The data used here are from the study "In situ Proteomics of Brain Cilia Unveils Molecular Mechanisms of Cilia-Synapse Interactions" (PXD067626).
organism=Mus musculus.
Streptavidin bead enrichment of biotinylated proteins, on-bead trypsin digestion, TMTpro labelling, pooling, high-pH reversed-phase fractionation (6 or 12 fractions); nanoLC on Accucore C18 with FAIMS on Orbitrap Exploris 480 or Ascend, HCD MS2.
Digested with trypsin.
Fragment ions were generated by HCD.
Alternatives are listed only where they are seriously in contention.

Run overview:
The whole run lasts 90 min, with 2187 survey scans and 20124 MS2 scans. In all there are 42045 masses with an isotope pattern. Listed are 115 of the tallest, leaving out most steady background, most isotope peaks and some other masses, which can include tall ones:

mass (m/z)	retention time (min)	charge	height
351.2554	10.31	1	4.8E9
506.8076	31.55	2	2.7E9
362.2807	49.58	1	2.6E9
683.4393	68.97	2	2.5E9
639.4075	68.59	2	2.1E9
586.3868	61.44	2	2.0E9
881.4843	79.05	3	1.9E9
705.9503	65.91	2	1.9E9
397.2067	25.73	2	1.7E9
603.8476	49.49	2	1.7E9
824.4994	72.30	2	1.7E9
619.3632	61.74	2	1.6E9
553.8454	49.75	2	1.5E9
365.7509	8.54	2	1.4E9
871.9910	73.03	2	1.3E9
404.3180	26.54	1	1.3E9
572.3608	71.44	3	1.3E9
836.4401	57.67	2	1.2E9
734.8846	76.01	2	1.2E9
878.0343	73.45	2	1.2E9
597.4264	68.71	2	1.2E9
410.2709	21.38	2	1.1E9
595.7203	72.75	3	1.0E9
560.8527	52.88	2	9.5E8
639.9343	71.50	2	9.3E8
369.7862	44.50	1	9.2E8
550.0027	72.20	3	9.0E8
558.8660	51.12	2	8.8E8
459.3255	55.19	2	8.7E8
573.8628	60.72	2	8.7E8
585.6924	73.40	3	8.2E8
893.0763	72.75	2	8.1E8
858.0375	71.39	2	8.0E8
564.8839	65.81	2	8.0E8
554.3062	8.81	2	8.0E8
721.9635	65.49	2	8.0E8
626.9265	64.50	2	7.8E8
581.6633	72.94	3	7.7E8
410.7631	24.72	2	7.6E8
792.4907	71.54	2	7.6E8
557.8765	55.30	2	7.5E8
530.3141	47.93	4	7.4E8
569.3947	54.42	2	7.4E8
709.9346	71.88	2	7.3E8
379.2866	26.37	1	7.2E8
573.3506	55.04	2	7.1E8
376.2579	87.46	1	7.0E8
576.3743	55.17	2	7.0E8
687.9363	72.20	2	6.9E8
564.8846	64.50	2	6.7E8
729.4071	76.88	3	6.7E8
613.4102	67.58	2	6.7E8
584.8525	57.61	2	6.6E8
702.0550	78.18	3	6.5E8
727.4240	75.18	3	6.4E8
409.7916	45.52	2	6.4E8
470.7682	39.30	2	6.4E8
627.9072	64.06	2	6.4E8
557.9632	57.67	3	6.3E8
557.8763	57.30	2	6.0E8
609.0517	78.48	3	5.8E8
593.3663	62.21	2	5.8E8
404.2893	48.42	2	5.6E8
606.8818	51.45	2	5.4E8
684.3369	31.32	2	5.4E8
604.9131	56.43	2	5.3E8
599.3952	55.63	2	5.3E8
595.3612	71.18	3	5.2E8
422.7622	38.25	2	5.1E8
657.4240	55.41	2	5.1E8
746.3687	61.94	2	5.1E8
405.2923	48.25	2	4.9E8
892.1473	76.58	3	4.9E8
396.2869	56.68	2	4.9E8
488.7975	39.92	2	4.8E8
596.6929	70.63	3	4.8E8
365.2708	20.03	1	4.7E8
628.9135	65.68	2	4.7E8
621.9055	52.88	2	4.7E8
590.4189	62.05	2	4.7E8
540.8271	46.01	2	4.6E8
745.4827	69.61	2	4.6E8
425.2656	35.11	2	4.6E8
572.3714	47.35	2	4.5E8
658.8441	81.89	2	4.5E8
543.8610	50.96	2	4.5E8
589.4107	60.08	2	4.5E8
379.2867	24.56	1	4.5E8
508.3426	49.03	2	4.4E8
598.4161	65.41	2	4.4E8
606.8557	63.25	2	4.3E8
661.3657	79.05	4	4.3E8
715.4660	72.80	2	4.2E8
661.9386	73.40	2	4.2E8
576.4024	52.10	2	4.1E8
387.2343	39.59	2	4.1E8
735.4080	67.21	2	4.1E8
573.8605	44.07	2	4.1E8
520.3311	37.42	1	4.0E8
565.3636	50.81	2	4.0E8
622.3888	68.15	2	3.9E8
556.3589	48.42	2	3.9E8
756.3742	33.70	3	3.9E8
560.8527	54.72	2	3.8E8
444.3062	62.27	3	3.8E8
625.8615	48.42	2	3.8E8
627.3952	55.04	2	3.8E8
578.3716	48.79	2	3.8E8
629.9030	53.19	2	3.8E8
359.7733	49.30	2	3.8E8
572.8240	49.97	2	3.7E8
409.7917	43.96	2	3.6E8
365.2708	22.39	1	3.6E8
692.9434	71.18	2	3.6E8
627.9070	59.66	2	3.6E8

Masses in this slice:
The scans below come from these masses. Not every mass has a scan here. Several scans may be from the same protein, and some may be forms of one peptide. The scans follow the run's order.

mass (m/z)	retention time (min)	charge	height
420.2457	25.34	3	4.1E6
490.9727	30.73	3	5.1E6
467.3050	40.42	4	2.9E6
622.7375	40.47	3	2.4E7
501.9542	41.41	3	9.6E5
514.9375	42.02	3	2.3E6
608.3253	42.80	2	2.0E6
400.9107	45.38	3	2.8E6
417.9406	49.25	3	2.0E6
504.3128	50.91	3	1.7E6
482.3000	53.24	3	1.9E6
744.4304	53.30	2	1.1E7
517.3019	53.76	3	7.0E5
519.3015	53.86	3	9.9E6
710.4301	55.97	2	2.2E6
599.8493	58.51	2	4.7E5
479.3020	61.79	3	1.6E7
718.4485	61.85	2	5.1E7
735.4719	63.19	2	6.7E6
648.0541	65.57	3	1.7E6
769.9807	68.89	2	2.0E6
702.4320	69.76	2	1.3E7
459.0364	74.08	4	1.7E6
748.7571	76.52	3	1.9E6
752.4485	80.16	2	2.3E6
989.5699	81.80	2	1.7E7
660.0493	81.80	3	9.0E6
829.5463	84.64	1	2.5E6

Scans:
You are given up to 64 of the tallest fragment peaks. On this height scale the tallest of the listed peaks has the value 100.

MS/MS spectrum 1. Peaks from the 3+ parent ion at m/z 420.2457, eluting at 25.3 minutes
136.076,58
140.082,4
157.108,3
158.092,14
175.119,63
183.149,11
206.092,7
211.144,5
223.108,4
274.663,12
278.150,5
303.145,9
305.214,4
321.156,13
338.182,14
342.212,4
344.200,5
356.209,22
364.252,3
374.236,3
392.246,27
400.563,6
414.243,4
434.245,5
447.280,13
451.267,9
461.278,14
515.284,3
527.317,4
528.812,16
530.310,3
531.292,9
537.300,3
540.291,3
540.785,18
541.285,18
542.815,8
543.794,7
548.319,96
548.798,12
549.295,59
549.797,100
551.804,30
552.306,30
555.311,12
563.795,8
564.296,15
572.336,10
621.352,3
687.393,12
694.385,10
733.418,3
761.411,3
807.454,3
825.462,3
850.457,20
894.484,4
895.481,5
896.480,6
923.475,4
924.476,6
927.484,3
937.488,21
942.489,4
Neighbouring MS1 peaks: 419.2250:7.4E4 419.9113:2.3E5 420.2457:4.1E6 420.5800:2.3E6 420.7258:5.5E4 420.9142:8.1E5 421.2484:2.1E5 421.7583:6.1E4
Peaks accounted for: y1 at 175.119 | y2 at 338.182 | y3 at 451.267 | y4 at 548.319 | y4++ at 274.663 | y6++ at 434.245 | b1 at 392.246 | b2 at 555.311 | b3++ at 356.209 | b5++ at 461.278 | b6++ at 542.815 | y1-H2O at 157.108 | y1-NH3 at 158.092 | y2-NH3 at 321.156 | y4-H2O at 530.310 | y4-NH3 at 531.292 | y5-NH3 at 687.393 | y5-NH3++ at 344.200 | y6-NH3 at 850.457 | b2-H2O at 537.300 | b3-NH3 at 694.385 | a1 at 364.252 | a2 at 527.317 | prec-H2O+++ at 414.243 | int PI-CO at 183.149 | int PI at 211.144 | imm. Y at 136.076 | intact tag at 305.214
Candidate: [+304.2071]-SYRPIYR - almost certain, 99%
From: Coatomer subunit alpha (Copa, Q8CIE6)

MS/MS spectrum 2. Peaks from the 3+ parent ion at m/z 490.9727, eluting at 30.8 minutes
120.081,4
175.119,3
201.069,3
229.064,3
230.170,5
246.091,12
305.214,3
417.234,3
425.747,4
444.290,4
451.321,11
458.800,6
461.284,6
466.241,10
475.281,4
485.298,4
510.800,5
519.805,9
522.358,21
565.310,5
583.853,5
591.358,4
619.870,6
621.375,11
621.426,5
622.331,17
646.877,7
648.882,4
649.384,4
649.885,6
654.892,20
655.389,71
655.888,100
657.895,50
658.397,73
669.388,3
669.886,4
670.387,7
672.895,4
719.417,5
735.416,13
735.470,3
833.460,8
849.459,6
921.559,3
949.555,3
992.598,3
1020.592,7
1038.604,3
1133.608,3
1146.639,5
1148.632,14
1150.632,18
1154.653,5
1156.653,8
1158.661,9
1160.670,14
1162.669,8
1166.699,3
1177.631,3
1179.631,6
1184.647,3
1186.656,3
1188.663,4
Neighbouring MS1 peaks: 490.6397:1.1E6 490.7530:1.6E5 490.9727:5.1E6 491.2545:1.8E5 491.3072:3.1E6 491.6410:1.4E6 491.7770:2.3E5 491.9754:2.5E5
Peaks accounted for: y1 at 451.321 | y2 at 522.358 | y3 at 621.426 | y4 at 735.470 | b4++ at 425.747 | b5 at 949.555 | b5++ at 475.281 | b6 at 1020.592 | b6++ at 510.800 | b2-NH3 at 591.358 | b3-NH3 at 719.417 | b4-NH3 at 833.460 | b4-NH3++ at 417.234 | a5 at 921.559 | a6 at 992.598 | prec-NH3+++ at 485.298 | imm. F at 120.081 | intact tag at 305.214
Candidate: [+304.2071]-RFQNVAK[+304.2071] - highly likely, 90%
From: Endoplasmin (Hsp90b1, P08113)

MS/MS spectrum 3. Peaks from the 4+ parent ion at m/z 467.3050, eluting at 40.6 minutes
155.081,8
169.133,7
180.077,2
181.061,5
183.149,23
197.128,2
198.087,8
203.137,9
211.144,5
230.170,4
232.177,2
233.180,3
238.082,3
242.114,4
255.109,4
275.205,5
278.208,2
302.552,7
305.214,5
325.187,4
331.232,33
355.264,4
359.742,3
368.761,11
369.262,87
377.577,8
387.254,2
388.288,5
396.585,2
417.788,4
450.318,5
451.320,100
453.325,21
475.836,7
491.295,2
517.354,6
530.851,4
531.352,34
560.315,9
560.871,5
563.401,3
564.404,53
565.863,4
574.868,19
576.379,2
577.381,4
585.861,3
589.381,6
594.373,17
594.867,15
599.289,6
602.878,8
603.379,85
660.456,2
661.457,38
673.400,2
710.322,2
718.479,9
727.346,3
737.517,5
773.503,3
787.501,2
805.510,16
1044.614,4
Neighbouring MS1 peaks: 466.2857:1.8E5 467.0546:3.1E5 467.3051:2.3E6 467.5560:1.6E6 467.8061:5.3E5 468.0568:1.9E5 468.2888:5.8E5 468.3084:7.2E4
Peaks accounted for: y1 at 451.320 | y2 at 564.404 | y3 at 661.457 | y3++ at 331.232 | y4 at 718.479 | y4++ at 359.742 | y5 at 805.510 | b1 at 737.517 | b1++ at 369.262 | b2++ at 417.788 | b4++ at 531.352 | b5++ at 574.868 | b6++ at 603.379 | y5-H2O at 787.501 | b5-H2O++ at 565.863 | b6-H2O++ at 594.373 | b6-NH3++ at 594.867 | int GP at 155.081 | int PV-CO at 169.133 | int PL-CO at 183.149 | int PV at 197.128 | int PL at 211.144 | int SGP at 242.114 | int PVQ at 325.187 | intact tag at 305.214
Candidate: [+304.2071]-K[+304.2071]PVQSGPLK[+304.2071] - almost certain, 99%
From: MICOS complex subunit Mic60 (Immt, Q8CAQ8)

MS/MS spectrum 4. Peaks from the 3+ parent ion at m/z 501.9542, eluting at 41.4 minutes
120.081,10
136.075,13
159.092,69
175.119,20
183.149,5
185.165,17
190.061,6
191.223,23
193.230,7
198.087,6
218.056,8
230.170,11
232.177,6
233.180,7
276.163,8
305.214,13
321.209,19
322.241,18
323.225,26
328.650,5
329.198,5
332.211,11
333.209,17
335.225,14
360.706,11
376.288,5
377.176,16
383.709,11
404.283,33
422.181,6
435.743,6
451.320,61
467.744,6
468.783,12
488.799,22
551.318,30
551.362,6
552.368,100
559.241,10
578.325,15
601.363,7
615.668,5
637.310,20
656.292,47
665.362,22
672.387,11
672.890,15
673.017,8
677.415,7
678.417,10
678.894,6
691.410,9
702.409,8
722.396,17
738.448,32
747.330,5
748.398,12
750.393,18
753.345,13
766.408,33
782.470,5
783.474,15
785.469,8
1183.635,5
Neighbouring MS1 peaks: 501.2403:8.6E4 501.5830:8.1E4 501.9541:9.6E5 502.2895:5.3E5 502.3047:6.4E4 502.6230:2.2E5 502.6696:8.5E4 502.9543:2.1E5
Peaks accounted for: y1 at 451.320 | y2 at 552.368 | y3 at 738.448 | b1 at 404.283 | b2 at 551.318 | b3 at 665.362 | b4 at 766.408 | b3-CH4SO at 601.363 | b4-CH4SO at 702.409 | b4-H2O at 748.398 | a1 at 376.288 | imm. W at 159.092 | intact tag at 305.214
Candidate: [+304.2071]-VM[+15.9949]NTWTK[+304.2071] - almost certain, 99%
From: Puromycin-sensitive aminopeptidase (Npepps, Q11011)

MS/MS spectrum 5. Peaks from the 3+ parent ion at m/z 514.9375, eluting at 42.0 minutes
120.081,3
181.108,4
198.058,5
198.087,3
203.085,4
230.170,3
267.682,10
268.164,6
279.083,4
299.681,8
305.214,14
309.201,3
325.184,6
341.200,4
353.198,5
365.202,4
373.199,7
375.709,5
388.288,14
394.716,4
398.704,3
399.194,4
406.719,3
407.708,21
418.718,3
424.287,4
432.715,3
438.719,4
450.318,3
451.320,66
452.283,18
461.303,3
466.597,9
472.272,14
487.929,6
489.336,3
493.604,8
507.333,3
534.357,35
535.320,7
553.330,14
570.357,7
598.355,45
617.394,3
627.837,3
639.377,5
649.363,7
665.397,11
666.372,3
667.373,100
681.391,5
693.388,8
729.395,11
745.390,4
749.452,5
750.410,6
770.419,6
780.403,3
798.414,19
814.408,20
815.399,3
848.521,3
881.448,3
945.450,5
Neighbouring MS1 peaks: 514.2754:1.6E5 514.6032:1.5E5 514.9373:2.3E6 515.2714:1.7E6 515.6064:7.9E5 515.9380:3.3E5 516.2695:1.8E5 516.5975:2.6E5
Peaks accounted for: y1 at 451.320 | y2 at 598.355 | y2++ at 299.681 | y3 at 729.395 | y3++ at 365.202 | y4++ at 438.719 | b1 at 452.283 | b2 at 553.330 | b3 at 667.373 | b4 at 814.408 | b5 at 945.450 | y2-CH4SO at 534.357 | y2-CH4SO++ at 267.682 | y3-CH4SO at 665.397 | y4-CH4SO++ at 406.719 | b2-H2O at 535.320 | b3-H2O at 649.363 | b4-CH4SO at 750.410 | b5-CH4SO at 881.448 | a1 at 424.287 | a3 at 639.377 | prec-CH4SO+++ at 493.604 | int M[+15.9949]M at 279.083 | imm. F at 120.081 | intact tag at 305.214
Candidate: [+304.2071]-FTNM[+15.9949]MM[+15.9949]K[+304.2071] - highly likely, 85%; alternatively [+304.2071]-FTNMM[+15.9949]M[+15.9949]K[+304.2071] - less likely, 10%
The doubt is over which residue is modified.
From: Small ribosomal subunit protein uS7m (Mrps7, Q80X85)

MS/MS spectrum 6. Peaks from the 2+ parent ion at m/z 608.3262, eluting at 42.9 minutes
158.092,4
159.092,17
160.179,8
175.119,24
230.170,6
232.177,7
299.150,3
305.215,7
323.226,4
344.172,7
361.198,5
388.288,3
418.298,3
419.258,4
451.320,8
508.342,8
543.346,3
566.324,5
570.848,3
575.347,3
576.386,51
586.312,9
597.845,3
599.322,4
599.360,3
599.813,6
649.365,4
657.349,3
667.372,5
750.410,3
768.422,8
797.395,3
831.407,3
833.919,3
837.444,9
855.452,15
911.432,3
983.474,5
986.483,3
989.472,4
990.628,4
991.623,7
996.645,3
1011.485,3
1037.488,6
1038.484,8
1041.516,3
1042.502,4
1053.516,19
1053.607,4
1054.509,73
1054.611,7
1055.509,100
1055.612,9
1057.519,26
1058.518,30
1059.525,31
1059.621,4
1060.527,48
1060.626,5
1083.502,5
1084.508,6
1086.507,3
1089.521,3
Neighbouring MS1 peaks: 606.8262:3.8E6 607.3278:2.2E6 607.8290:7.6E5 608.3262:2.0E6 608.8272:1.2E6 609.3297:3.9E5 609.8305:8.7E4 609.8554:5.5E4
Peaks accounted for: y1 at 175.119 | y2 at 361.198 | y6 at 797.395 | b1 at 419.258 | b2 at 566.324 | b3 at 667.372 | b4 at 768.422 | b5 at 855.452 | y1-NH3 at 158.092 | y2-NH3 at 344.172 | b3-H2O at 649.365 | b4-H2O at 750.410 | b5-H2O at 837.444 | prec-H2O++ at 599.322 | prec-NH3++ at 599.813 | imm. W at 159.092 | intact tag at 305.215
Candidate: [+304.2071]-NFTTSWR - almost certain, 99%
From: Spectrin beta chain, non-erythrocytic 1 (Sptbn1, Q62261) (or a close relative)

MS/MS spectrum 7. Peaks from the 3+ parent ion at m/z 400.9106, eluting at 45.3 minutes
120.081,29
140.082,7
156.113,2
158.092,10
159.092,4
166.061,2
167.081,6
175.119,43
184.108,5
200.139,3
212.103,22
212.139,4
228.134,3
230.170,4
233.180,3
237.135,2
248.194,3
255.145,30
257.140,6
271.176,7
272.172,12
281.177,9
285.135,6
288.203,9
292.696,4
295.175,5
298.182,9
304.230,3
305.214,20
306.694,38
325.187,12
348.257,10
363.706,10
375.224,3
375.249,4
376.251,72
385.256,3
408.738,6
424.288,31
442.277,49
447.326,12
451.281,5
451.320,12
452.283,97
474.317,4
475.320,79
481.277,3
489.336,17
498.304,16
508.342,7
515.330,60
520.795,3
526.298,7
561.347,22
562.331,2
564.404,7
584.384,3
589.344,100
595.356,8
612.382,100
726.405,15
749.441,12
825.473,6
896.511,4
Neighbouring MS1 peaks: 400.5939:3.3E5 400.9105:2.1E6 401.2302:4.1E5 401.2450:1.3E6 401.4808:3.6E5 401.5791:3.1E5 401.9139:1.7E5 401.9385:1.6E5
Peaks accounted for: y1 at 175.119 | y2 at 272.172 | y3 at 385.256 | y4 at 442.277 | y5 at 589.344 | y5++ at 295.175 | y6 at 726.405 | y6++ at 363.706 | y7 at 825.473 | b1 at 376.251 | b2 at 475.320 | b3 at 612.382 | b3++ at 306.694 | b5++ at 408.738 | y1-NH3 at 158.092 | y2-NH3 at 255.145 | a1 at 348.257 | a2 at 447.326 | a3 at 584.384 | int VH at 237.135 | int HF-CO at 257.140 | int HF at 285.135 | imm. F at 120.081 | intact tag at 305.214
Candidate: [+304.2071]-AVHFGLPR - almost certain, 99%
From: a variant or close relative of Anaphase-promoting complex subunit 5 (Anapc5, Q8BTZ4)

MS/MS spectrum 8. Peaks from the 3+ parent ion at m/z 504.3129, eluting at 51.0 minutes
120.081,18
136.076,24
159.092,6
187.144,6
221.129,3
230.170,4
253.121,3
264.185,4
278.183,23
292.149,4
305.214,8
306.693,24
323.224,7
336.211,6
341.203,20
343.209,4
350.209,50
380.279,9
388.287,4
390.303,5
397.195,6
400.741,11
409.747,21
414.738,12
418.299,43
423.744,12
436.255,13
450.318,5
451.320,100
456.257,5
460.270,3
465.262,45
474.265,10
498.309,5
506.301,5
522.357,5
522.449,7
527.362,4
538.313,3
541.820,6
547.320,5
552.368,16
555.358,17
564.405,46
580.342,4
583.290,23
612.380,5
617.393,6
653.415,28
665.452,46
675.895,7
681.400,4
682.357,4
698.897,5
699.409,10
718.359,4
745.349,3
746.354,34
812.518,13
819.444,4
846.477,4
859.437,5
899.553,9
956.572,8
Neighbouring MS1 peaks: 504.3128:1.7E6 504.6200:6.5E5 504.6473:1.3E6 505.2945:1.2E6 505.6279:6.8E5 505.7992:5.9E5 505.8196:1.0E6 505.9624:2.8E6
Peaks accounted for: y1 at 451.320 | y2 at 564.405 | y3 at 665.452 | y4 at 812.518 | y5 at 899.553 | y6 at 956.572 | y7++ at 547.320 | b1 at 418.299 | b2 at 555.358 | b2++ at 278.183 | b3 at 612.380 | b3++ at 306.693 | b4 at 699.409 | b4++ at 350.209 | b5 at 846.477 | b5++ at 423.744 | b6++ at 474.265 | y7-H2O++ at 538.313 | b4-H2O at 681.400 | b4-H2O++ at 341.203 | b5-H2O++ at 414.738 | b6-H2O++ at 465.262 | a1 at 390.303 | a2 at 527.362 | prec-H2O+++ at 498.309 | imm. F at 120.081 | intact tag at 305.214
Candidate: [+304.2071]-IHGSFTLK[+304.2071] - almost certain, 99%
From: Bridge-like lipid transfer protein family member 1 (Bltp1, A2AAE1)

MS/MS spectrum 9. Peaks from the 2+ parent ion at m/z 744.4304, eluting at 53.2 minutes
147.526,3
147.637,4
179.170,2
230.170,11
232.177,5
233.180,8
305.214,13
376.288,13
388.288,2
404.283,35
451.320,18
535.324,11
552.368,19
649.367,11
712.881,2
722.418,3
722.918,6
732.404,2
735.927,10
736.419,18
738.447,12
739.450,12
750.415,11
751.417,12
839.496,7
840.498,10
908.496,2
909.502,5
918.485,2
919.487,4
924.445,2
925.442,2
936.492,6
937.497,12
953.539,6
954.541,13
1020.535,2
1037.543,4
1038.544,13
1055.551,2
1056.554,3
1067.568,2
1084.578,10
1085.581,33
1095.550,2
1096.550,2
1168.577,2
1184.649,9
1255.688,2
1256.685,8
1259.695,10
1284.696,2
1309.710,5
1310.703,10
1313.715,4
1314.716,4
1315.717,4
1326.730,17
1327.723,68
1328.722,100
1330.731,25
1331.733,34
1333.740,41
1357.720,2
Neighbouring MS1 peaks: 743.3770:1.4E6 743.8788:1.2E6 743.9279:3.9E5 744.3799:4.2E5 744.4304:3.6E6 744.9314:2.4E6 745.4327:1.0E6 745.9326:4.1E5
Compared with scan 4, this peptide measures about 15.99 Da lighter. Recurring here: scan 4's b1, y1, y2 and y3. Shifted by that mass: scan 4's b2 to 535.324, b3 to 649.367, b4 to 750.415.
Peaks accounted for: y1 at 451.320 | y2 at 552.368 | y3 at 738.447 | y4 at 839.496 | y5 at 953.539 | y6 at 1084.578 | b1 at 404.283 | b2 at 535.324 | b3 at 649.367 | b4 at 750.415 | b5 at 936.492 | b6 at 1037.543 | b4-H2O at 732.404 | b5-H2O at 918.485 | a1 at 376.288 | a4 at 722.418 | a5 at 908.496 | intact tag at 305.214
Candidate: [+304.2071]-VMNTWTK[+304.2071] - almost certain, 99%
From: Puromycin-sensitive aminopeptidase (Npepps, Q11011)

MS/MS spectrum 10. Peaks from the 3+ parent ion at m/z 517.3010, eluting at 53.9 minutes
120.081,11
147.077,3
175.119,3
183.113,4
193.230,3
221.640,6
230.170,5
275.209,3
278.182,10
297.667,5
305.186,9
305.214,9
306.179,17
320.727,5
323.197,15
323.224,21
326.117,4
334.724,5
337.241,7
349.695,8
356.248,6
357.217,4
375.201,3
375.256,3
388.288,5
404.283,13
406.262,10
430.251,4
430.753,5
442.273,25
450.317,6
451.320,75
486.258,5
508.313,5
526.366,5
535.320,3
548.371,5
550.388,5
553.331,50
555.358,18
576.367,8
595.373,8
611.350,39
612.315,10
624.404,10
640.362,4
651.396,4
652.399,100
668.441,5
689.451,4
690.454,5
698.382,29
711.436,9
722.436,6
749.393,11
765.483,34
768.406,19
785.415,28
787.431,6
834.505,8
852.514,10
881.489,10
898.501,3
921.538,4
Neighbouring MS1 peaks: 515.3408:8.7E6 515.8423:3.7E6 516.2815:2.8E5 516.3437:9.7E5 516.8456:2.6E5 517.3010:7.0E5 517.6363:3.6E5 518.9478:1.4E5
Peaks accounted for: y1 at 451.320 | y2 at 611.350 | y2++ at 306.179 | y3 at 698.382 | y3++ at 349.695 | y4 at 785.415 | y5 at 898.501 | b1 at 406.262 | b2 at 553.331 | b3 at 652.399 | b4 at 765.483 | b5 at 852.514 | y2-NH3++ at 297.667 | b2-H2O at 535.320 | b5-H2O at 834.505 | b6-H2O at 921.538 | a3 at 624.404 | imm. F at 120.081 | intact tag at 305.214
Candidate: [+304.2071]-TFVLSSC[+57.0215]K[+304.2071] - almost certain, 99%
From: Calmodulin-regulated spectrin-associated protein 1 (Camsap1, A2AHC3)

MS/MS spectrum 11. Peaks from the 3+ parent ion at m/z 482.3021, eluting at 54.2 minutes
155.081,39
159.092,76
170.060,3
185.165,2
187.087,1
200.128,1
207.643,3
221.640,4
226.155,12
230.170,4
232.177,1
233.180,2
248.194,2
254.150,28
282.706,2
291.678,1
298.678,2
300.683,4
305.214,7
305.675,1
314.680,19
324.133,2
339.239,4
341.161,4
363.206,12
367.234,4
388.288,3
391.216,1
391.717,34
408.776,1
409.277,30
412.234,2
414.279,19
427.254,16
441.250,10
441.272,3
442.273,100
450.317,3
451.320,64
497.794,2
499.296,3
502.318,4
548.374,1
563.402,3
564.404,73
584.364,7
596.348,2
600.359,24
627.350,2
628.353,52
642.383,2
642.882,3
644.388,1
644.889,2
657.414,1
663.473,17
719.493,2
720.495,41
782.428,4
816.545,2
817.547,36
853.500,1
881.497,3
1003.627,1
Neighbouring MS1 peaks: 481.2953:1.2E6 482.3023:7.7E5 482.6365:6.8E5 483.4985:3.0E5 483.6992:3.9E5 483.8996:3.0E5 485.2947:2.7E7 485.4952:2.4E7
Peaks accounted for: y1 at 451.320 | y2 at 564.404 | y2++ at 282.706 | y3 at 663.473 | y4 at 720.495 | y5 at 817.547 | y5++ at 409.277 | y6 at 1003.627 | y6++ at 502.318 | b1 at 442.273 | b1++ at 221.640 | b2 at 628.353 | b2++ at 314.680 | b3++ at 363.206 | b4 at 782.428 | b4++ at 391.717 | b5 at 881.497 | b5++ at 441.250 | b6++ at 497.794 | b2-H2O++ at 305.675 | a1 at 414.279 | a2 at 600.359 | a5 at 853.500 | int PG at 155.081 | int PGV at 254.150 | int WPG at 341.161 | int PGVL at 367.234 | imm. W at 159.092 | intact tag at 305.214
Candidate: [+304.2071]-HWPGVLK[+304.2071] - almost certain, 99%
From: Bridge-like lipid transfer protein family member 1 (Bltp1, A2AAE1)

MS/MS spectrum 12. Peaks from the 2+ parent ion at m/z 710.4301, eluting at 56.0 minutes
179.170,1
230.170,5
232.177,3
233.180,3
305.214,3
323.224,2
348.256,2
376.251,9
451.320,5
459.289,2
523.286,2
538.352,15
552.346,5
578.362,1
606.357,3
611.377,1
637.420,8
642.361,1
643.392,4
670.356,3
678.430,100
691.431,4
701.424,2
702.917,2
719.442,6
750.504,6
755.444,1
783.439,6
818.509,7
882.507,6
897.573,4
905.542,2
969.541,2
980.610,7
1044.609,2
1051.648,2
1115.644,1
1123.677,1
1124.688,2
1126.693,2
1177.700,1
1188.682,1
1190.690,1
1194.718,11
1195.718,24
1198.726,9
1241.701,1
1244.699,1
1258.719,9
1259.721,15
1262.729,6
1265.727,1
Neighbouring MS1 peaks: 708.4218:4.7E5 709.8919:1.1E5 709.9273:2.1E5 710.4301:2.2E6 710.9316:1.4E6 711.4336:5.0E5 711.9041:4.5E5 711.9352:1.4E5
Peaks accounted for: y1 at 451.320 | y2 at 538.352 | y3 at 637.420 | y4 at 750.504 | y5 at 897.573 | y6 at 1044.609 | b1 at 376.251 | b2 at 523.286 | b3 at 670.356 | b4 at 783.439 | b5 at 882.507 | b6 at 969.541 | y6-CH4SO at 980.610 | b2-CH4SO at 459.289 | b3-CH4SO at 606.357 | b4-CH4SO at 719.442 | b5-CH4SO at 818.509 | b6-CH4SO at 905.542 | a1 at 348.256 | a3 at 642.361 | a4 at 755.444 | prec-CH4SO++ at 678.430 | prec-H2O++ at 701.424 | intact tag at 305.214
Candidate: [+304.2071]-AM[+15.9949]FLVSK[+304.2071] - almost certain, 99%
From: Anaphase-promoting complex subunit 5 (Anapc5, Q8BTZ4)

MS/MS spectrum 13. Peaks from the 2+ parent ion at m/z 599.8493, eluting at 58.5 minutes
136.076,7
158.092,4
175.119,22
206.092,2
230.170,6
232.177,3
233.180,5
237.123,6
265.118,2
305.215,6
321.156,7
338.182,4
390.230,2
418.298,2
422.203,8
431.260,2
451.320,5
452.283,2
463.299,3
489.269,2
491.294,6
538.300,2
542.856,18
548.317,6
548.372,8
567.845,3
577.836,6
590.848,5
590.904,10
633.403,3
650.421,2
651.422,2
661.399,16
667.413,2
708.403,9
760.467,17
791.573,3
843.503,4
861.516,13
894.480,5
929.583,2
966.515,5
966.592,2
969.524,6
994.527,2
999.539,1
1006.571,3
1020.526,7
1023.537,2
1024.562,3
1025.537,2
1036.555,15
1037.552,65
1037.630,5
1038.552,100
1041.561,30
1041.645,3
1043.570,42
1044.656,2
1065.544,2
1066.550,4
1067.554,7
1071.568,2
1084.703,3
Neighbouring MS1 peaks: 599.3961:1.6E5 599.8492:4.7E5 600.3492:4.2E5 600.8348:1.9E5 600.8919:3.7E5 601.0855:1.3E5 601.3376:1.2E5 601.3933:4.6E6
Peaks accounted for: y1 at 175.119 | y2 at 338.182 | y4 at 538.300 | y6 at 708.403 | b1 at 491.294 | b2 at 548.317 | b3 at 661.399 | b4 at 760.467 | b5 at 861.516 | y1-NH3 at 158.092 | y2-NH3 at 321.156 | y3-NH3 at 422.203 | b5-H2O at 843.503 | b6-H2O at 1006.571 | a1 at 463.299 | a3 at 633.403 | prec-H2O++ at 590.848 | imm. Y at 136.076 | intact tag at 305.215
Candidate: [+304.2071]-WGLVTYR - almost certain, 99%
From: Puromycin-sensitive aminopeptidase (Npepps, Q11011) (or a close relative)

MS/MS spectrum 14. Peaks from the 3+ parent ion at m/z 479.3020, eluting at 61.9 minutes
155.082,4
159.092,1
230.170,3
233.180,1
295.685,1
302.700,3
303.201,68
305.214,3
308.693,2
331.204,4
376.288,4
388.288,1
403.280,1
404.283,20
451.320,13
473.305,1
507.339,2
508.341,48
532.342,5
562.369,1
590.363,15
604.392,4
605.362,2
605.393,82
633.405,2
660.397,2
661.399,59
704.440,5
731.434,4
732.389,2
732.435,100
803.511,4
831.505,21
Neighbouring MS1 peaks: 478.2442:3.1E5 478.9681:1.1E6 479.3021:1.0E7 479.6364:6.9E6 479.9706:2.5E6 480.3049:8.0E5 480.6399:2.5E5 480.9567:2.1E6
Peaks accounted for: y1 at 451.320 | y2 at 508.341 | y3 at 605.393 | y3++ at 303.201 | b1 at 404.283 | b2 at 590.363 | b3 at 661.399 | b4 at 732.435 | b5 at 831.505 | a1 at 376.288 | a2 at 562.369 | a3 at 633.405 | a4 at 704.440 | a5 at 803.511 | int PG at 155.082 | imm. W at 159.092 | intact tag at 305.214
Candidate: [+304.2071]-VWAAVPGK[+304.2071] - almost certain, 99%
From: Profilin-1 (Pfn1, P62962)

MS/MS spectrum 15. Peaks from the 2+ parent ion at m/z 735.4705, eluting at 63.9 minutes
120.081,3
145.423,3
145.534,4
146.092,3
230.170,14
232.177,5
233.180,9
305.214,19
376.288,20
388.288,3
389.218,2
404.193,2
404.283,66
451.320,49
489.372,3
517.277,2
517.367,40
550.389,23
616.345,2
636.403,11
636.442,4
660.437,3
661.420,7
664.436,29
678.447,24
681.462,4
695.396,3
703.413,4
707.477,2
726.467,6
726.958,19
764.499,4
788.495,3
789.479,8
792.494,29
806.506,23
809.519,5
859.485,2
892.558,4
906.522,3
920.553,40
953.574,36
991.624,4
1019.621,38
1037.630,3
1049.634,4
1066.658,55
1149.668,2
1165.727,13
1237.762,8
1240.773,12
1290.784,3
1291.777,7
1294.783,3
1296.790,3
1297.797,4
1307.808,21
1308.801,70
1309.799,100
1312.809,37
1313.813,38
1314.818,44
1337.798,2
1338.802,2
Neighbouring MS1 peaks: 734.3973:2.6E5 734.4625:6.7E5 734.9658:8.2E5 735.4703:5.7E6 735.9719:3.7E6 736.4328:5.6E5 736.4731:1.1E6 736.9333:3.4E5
Peaks accounted for: y1 at 451.320 | y2 at 550.389 | y3 at 678.447 | y4 at 806.506 | y5 at 953.574 | y6 at 1066.658 | b1 at 404.283 | b2 at 517.367 | b3 at 664.436 | b4 at 792.494 | b5 at 920.553 | b6 at 1019.621 | y3-H2O at 660.437 | y3-NH3 at 661.420 | y4-H2O at 788.495 | y4-NH3 at 789.479 | y6-NH3 at 1049.634 | a1 at 376.288 | a2 at 489.372 | a3 at 636.442 | a4 at 764.499 | a5 at 892.558 | a6 at 991.624 | prec-H2O++ at 726.467 | prec-NH3++ at 726.958 | int LFQ at 389.218 | int FQQ at 404.193 | int LFQQ at 517.277 | imm. F at 120.081 | intact tag at 305.214
Candidate: [+304.2071]-VLFQQVK[+304.2071] - almost certain, 99%
From: WD repeat-containing protein 7 (Wdr7, Q920I9)

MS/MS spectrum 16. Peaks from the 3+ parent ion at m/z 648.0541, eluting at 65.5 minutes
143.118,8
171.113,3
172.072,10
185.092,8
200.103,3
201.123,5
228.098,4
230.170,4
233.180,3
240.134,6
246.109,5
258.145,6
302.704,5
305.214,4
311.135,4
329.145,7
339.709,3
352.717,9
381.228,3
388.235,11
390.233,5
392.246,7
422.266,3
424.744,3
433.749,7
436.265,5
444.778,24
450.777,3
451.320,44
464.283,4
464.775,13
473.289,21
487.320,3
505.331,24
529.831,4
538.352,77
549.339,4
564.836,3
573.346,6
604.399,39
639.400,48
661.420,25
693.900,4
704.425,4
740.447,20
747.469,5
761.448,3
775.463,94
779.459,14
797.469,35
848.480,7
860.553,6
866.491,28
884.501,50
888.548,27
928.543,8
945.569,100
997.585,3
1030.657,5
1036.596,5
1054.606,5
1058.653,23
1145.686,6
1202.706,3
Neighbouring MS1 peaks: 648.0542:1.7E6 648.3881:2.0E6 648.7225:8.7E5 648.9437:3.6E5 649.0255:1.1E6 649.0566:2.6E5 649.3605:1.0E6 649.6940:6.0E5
Peaks accounted for: y1 at 451.320 | y2 at 538.352 | y3 at 639.400 | y4 at 740.447 | y5 at 797.469 | y6 at 884.501 | y7 at 997.585 | y8 at 1054.606 | b1 at 392.246 | b2 at 505.331 | b3 at 604.399 | b4 at 661.420 | b5 at 775.463 | b6 at 888.548 | b7 at 945.569 | b8 at 1058.653 | b9 at 1145.686 | b10 at 1202.706 | y5-H2O at 779.459 | y5-H2O++ at 390.233 | y6-H2O at 866.491 | y6-H2O++ at 433.749 | y8-H2O at 1036.596 | b2-H2O at 487.320 | b7-NH3 at 928.543 | a5 at 747.469 | a6 at 860.553 | a8 at 1030.657 | int LG-CO at 143.118 | int LG at 171.113 | int GN at 172.072 | int IS at 201.123 | int SGT-H2O at 228.098 | int GIS-H2O at 240.134 | int SGT at 246.109 | int GIS at 258.145 | intact tag at 305.214
Candidate: [+304.2071]-SLVGNLGISGTTSK[+304.2071] - almost certain, 99%
From: Clathrin coat assembly protein AP180 (Snap91, Q61548)

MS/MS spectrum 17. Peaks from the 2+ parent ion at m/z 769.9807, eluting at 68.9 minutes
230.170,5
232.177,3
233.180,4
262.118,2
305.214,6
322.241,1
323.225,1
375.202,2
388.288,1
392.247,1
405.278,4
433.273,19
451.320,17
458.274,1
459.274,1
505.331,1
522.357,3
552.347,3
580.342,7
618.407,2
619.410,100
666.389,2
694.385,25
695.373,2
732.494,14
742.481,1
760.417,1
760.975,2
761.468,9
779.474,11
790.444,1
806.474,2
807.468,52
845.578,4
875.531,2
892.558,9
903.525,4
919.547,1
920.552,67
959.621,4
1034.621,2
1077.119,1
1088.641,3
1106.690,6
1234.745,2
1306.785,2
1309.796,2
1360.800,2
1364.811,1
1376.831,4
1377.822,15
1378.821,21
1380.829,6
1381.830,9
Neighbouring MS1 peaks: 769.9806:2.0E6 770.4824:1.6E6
Peaks accounted for: y1 at 451.320 | y2 at 522.357 | y3 at 619.410 | y4 at 732.494 | y5 at 845.578 | y6 at 959.621 | y7 at 1106.690 | b1 at 433.273 | b2 at 580.342 | b3 at 694.385 | b4 at 807.468 | b5 at 920.552 | b7 at 1088.641 | y2-NH3 at 505.331 | b4-NH3 at 790.444 | b5-NH3 at 903.525 | a1 at 405.278 | a2 at 552.347 | a3 at 666.389 | a4 at 779.474 | a5 at 892.558 | prec-H2O++ at 760.975 | prec-NH3++ at 761.468 | int FN at 262.118 | int FNL at 375.202 | intact tag at 305.214
Candidate: [+304.2071]-QFNLIPAK[+304.2071] - almost certain, 99%
From: Calmodulin-regulated spectrin-associated protein 1 (Camsap1, A2AHC3)

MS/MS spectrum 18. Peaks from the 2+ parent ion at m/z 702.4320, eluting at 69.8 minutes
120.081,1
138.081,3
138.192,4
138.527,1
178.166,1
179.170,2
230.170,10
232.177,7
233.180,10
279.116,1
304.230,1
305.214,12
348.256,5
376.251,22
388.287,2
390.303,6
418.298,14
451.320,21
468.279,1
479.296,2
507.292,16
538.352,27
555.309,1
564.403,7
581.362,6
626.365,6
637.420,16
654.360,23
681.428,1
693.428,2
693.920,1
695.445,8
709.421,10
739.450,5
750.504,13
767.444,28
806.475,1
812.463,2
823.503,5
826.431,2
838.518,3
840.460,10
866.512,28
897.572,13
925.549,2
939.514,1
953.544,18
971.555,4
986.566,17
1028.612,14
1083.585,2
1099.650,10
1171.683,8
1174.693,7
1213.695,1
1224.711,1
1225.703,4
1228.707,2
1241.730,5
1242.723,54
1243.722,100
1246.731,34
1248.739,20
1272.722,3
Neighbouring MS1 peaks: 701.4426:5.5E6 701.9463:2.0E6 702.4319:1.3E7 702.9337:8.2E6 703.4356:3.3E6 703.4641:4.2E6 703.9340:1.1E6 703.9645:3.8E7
Compared with scan 12, this peptide measures about 16.00 Da lighter. Recurring here: that scan's b1, y1, y2, y3, y4 and y5. Moved by the same mass: scan 12's b2 to 507.292, b3 to 654.360, b4 to 767.444, b5 to 866.512, b6 to 953.544.
Peaks accounted for: y1 at 451.320 | y2 at 538.352 | y3 at 637.420 | y4 at 750.504 | y5 at 897.572 | y6 at 1028.612 | b1 at 376.251 | b2 at 507.292 | b3 at 654.360 | b4 at 767.444 | b5 at 866.512 | b6 at 953.544 | a1 at 348.256 | a2 at 479.296 | a3 at 626.365 | a4 at 739.450 | a5 at 838.518 | a6 at 925.549 | prec-H2O++ at 693.428 | prec-NH3++ at 693.920 | imm. F at 120.081 | intact tag at 305.214
Candidate: [+304.2071]-AMFLVSK[+304.2071] - almost certain, 99%
From: Anaphase-promoting complex subunit 5 (Anapc5, Q8BTZ4)

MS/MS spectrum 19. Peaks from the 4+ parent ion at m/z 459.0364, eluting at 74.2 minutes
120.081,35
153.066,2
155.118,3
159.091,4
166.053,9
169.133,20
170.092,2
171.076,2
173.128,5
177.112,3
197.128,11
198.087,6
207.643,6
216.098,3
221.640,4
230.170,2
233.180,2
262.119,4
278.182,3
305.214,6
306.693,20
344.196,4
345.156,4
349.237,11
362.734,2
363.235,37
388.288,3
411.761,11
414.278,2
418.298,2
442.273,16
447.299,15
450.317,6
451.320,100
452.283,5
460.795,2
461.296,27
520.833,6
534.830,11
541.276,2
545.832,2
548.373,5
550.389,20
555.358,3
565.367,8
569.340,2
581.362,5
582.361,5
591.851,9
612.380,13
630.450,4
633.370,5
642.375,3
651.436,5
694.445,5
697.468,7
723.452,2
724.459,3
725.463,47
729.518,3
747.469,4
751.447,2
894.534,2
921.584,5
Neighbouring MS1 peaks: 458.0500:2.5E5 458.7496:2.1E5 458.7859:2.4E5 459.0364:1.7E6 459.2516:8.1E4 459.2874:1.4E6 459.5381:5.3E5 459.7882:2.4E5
Peaks accounted for: y1 at 451.320 | y2 at 550.389 | y3 at 651.436 | b1 at 442.273 | b1++ at 221.640 | b2 at 555.358 | b2++ at 278.182 | b3 at 612.380 | b3++ at 306.693 | b4 at 725.463 | b4++ at 363.235 | b5++ at 411.761 | b6 at 921.584 | b6++ at 461.296 | b7++ at 534.830 | b8++ at 591.851 | b9++ at 642.375 | y4-H2O at 747.469 | y5-H2O at 894.534 | y7-H2O++ at 545.832 | b9-H2O++ at 633.370 | a1 at 414.278 | a4 at 697.468 | int PV-CO at 169.133 | int PV at 197.128 | int NT-H2O at 198.087 | int NT at 216.098 | int FN at 262.119 | int PVF at 344.196 | imm. F at 120.081 | intact tag at 305.214
Candidate: [+304.2071]-HLGLPVFNTVK[+304.2071] - almost certain, 99%
From: Succinate--CoA ligase [ADP/GDP-forming] subunit alpha, mitochondrial (Suclg1, Q9WUM5)

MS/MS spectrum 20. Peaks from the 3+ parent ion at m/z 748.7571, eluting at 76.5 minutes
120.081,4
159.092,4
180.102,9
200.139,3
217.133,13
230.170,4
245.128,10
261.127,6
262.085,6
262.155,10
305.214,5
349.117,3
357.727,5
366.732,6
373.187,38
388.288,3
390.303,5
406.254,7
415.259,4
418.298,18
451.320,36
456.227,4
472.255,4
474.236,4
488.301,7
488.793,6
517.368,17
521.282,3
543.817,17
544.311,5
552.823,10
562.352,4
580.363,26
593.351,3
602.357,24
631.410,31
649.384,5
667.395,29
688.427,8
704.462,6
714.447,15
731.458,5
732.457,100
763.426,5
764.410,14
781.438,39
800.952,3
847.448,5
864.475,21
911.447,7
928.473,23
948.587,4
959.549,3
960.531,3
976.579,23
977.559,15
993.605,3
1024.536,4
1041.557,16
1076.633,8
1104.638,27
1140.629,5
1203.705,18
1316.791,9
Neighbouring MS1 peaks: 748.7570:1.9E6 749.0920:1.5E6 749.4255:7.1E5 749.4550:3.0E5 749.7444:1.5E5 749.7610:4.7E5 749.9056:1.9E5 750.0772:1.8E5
Peaks accounted for: y1 at 451.320 | y2 at 580.363 | y3 at 667.395 | y4 at 781.438 | y5 at 928.473 | y6 at 1041.557 | y6++ at 521.282 | y7 at 1140.629 | b1 at 418.298 | b2 at 517.368 | b3 at 631.410 | b4 at 732.457 | b6 at 976.579 | b7 at 1104.638 | b8 at 1203.705 | b9 at 1316.791 | y2-H2O at 562.352 | y3-H2O at 649.384 | y4-H2O at 763.426 | y4-NH3 at 764.410 | y5-CH4SO at 864.475 | y5-NH3 at 911.447 | y5-NH3++ at 456.227 | y6-CH4SO at 977.559 | y6-NH3 at 1024.536 | y7-CH4SO at 1076.633 | b4-H2O at 714.447 | b6-NH3 at 959.549 | a1 at 390.303 | a4 at 704.462 | a6 at 948.587 | int PF-CO at 217.133 | int PF at 245.128 | int LM[+15.9949] at 261.127 | int M[+15.9949]N at 262.085 | int M[+15.9949]NS at 349.117 | int PFQ at 373.187 | int PFQV at 472.255 | int TPFQ at 474.236 | imm. F at 120.081 | intact tag at 305.214
Candidate: [+304.2071]-IVNTPFQVLM[+15.9949]NSEK[+304.2071] - almost certain, 99%
From: Transmembrane 9 superfamily member 4 (Tm9sf4, Q8BH24)

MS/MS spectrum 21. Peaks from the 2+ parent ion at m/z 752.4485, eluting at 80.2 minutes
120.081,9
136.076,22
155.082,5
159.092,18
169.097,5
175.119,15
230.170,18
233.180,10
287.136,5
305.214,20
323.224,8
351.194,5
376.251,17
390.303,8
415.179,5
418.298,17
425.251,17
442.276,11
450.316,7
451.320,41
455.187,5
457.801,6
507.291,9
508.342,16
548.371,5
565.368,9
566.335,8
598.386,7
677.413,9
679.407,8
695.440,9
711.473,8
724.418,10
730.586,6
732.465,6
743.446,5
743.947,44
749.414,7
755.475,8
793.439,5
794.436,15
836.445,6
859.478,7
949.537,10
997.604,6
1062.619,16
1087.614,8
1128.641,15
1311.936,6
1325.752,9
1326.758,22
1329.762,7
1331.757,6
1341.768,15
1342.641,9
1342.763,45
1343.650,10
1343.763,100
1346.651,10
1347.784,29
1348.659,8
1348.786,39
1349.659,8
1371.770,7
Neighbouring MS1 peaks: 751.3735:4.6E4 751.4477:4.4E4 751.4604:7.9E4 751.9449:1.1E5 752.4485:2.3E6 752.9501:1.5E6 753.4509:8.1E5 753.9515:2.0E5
Peaks accounted for: y1 at 175.119 | y4 at 442.276 | y7 at 755.475 | y9 at 997.604 | y10 at 1128.641 | b1 at 376.251 | b2 at 507.291 | b4 at 749.414 | b5 at 836.445 | b6 at 949.537 | b7 at 1062.619 | b10 at 1329.762 | y4-NH3 at 425.251 | prec-H2O++ at 743.446 | intact tag at 305.214
Candidate: [+304.2071]-AMLESLLPGIR - almost certain, 99%
From: Puromycin-sensitive aminopeptidase (Npepps, Q11011)

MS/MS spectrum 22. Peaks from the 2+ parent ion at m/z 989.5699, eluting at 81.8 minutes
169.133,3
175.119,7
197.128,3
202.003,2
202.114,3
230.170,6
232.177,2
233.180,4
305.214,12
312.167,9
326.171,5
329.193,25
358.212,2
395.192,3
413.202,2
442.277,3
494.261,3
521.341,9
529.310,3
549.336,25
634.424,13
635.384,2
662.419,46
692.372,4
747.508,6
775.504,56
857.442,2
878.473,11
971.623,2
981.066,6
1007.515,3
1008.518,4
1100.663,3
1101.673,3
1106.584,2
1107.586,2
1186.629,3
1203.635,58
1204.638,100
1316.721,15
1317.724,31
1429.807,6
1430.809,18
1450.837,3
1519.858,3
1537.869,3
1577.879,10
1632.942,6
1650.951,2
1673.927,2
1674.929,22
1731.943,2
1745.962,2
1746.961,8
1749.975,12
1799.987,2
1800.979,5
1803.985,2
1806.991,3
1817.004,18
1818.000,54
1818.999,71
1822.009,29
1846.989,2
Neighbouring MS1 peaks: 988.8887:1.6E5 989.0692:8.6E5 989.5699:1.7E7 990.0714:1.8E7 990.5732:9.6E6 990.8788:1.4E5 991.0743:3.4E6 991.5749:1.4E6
Peaks accounted for: y1 at 175.119 | y3 at 329.193 | y4 at 442.277 | y5 at 529.310 | y6 at 692.372 | y8 at 878.473 | y9 at 1007.515 | y10 at 1106.584 | y11 at 1203.635 | y12 at 1316.721 | y13 at 1429.807 | b2 at 549.336 | b3 at 662.419 | b4 at 775.504 | b6 at 971.623 | b7 at 1100.663 | y3-NH3 at 312.167 | a2 at 521.341 | a3 at 634.424 | a4 at 747.508 | prec-NH3++ at 981.066 | int PVE at 326.171 | int PVES at 413.202 | intact tag at 305.214 | b7 isotope at 1101.673 | y10 isotope at 1107.586
Candidate: [+304.2071]-PFLLPVESVYSIPGR - almost certain, 99%
From: Elongation factor Tu, mitochondrial (Tufm, Q8BFR5)

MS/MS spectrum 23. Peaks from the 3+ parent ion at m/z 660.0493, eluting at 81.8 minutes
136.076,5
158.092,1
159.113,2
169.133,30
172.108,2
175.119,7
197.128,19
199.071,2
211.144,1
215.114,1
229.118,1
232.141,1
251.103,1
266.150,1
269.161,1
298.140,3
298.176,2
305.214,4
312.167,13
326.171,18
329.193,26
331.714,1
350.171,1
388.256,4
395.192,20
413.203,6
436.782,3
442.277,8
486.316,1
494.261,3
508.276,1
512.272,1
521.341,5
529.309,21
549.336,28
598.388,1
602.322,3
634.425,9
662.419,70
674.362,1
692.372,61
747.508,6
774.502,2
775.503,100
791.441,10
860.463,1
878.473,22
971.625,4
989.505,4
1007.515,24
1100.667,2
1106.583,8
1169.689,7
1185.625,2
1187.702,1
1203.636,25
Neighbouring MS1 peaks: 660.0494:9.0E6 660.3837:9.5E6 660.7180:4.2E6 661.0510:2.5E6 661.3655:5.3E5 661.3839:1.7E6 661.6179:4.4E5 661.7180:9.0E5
The same neutral mass as scan 22, at another charge and at about the same time. Shared peaks include scan 22's y3, y4, y5, y6, y8, y9, y10 and y11.
Peaks accounted for: y1 at 175.119 | y2 at 232.141 | y3 at 329.193 | y4 at 442.277 | y5 at 529.309 | y6 at 692.372 | y7 at 791.441 | y8 at 878.473 | y9 at 1007.515 | y10 at 1106.583 | y11 at 1203.636 | y11++ at 602.322 | b2 at 549.336 | b3 at 662.419 | b4 at 775.503 | b6 at 971.625 | b7 at 1100.667 | b8 at 1187.702 | y1-NH3 at 158.092 | y2-NH3 at 215.114 | y3-NH3 at 312.167 | y6-H2O at 674.362 | y8-H2O at 860.463 | y9-H2O at 989.505 | y11-H2O at 1185.625 | b8-H2O at 1169.689 | a2 at 521.341 | a3 at 634.425 | a4 at 747.508 | int PV-CO at 169.133 | int PV at 197.128 | int LP at 211.144 | int VE at 229.118 | int YS at 251.103 | int SIP at 298.176 | int PVE at 326.171 | int SVY at 350.171 | int PVES at 413.203 | int PVESV at 512.272 | imm. Y at 136.076 | intact tag at 305.214
Candidate: [+304.2071]-PFLLPVESVYSIPGR - almost certain, 99%
From: Elongation factor Tu, mitochondrial (Tufm, Q8BFR5)

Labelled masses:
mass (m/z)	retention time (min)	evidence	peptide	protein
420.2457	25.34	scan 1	[+304.2071]-SYRPIYR	Copa
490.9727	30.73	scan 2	[+304.2071]-RFQNVAK[+304.2071]	Hsp90b1
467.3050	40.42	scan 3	[+304.2071]-K[+304.2071]PVQSGPLK[+304.2071]	Immt
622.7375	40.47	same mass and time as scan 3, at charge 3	[+304.2071]-K[+304.2071]PVQSGPLK[+304.2071]	Immt
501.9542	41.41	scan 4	[+304.2071]-VM[+15.9949]NTWTK[+304.2071]	Npepps
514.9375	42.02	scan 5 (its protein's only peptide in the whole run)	[+304.2071]-FTNM[+15.9949]MM[+15.9949]K[+304.2071] (site uncertain)	Mrps7 (rests on one peptide)
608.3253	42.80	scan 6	[+304.2071]-NFTTSWR	Sptbn1 (or a close relative)
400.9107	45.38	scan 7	[+304.2071]-AVHFGLPR	a variant or close relative of Anapc5
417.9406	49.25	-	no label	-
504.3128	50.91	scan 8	[+304.2071]-IHGSFTLK[+304.2071]	Bltp1
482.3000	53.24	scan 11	[+304.2071]-HWPGVLK[+304.2071]	Bltp1
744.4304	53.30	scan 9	[+304.2071]-VMNTWTK[+304.2071]	Npepps
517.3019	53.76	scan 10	[+304.2071]-TFVLSSC[+57.0215]K[+304.2071]	Camsap1
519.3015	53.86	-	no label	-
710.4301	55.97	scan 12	[+304.2071]-AM[+15.9949]FLVSK[+304.2071]	Anapc5
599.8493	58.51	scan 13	[+304.2071]-WGLVTYR	Npepps (or a close relative)
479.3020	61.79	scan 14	[+304.2071]-VWAAVPGK[+304.2071]	Pfn1
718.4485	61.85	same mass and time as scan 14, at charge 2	[+304.2071]-VWAAVPGK[+304.2071]	Pfn1
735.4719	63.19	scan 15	[+304.2071]-VLFQQVK[+304.2071]	Wdr7
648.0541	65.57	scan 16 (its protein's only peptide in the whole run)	[+304.2071]-SLVGNLGISGTTSK[+304.2071]	Snap91 (rests on one peptide)
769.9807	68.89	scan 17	[+304.2071]-QFNLIPAK[+304.2071]	Camsap1
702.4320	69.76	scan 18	[+304.2071]-AMFLVSK[+304.2071]	Anapc5
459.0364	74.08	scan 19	[+304.2071]-HLGLPVFNTVK[+304.2071]	Suclg1
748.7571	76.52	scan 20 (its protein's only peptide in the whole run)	[+304.2071]-IVNTPFQVLM[+15.9949]NSEK[+304.2071]	Tm9sf4 (rests on one peptide)
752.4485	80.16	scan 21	[+304.2071]-AMLESLLPGIR	Npepps
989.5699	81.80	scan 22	[+304.2071]-PFLLPVESVYSIPGR	Tufm
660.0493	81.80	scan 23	[+304.2071]-PFLLPVESVYSIPGR	Tufm
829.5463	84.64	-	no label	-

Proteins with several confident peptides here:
- Scans 4, 9, 13 and 21: 3 peptides of Puromycin-sensitive aminopeptidase (Npepps, Q11011). These scans cover residues 322-328, 494-500 and 597-607 of its 920 residues. 1 of the peptides could also come from a close relative.
- Scans 7, 12 and 18: 2 peptides of Anaphase-promoting complex subunit 5 (Anapc5, Q8BTZ4) or of its close relatives.
- Scans 8 and 11: 2 peptides of Bridge-like lipid transfer protein family member 1 (Bltp1, A2AAE1). These scans cover residues 2804-2811 and 4625-4631 of its 5005 residues.
- Scans 10 and 17: 2 peptides of Calmodulin-regulated spectrin-associated protein 1 (Camsap1, A2AHC3). These scans cover residues 1160-1167 and 1543-1550 of its 1581 residues.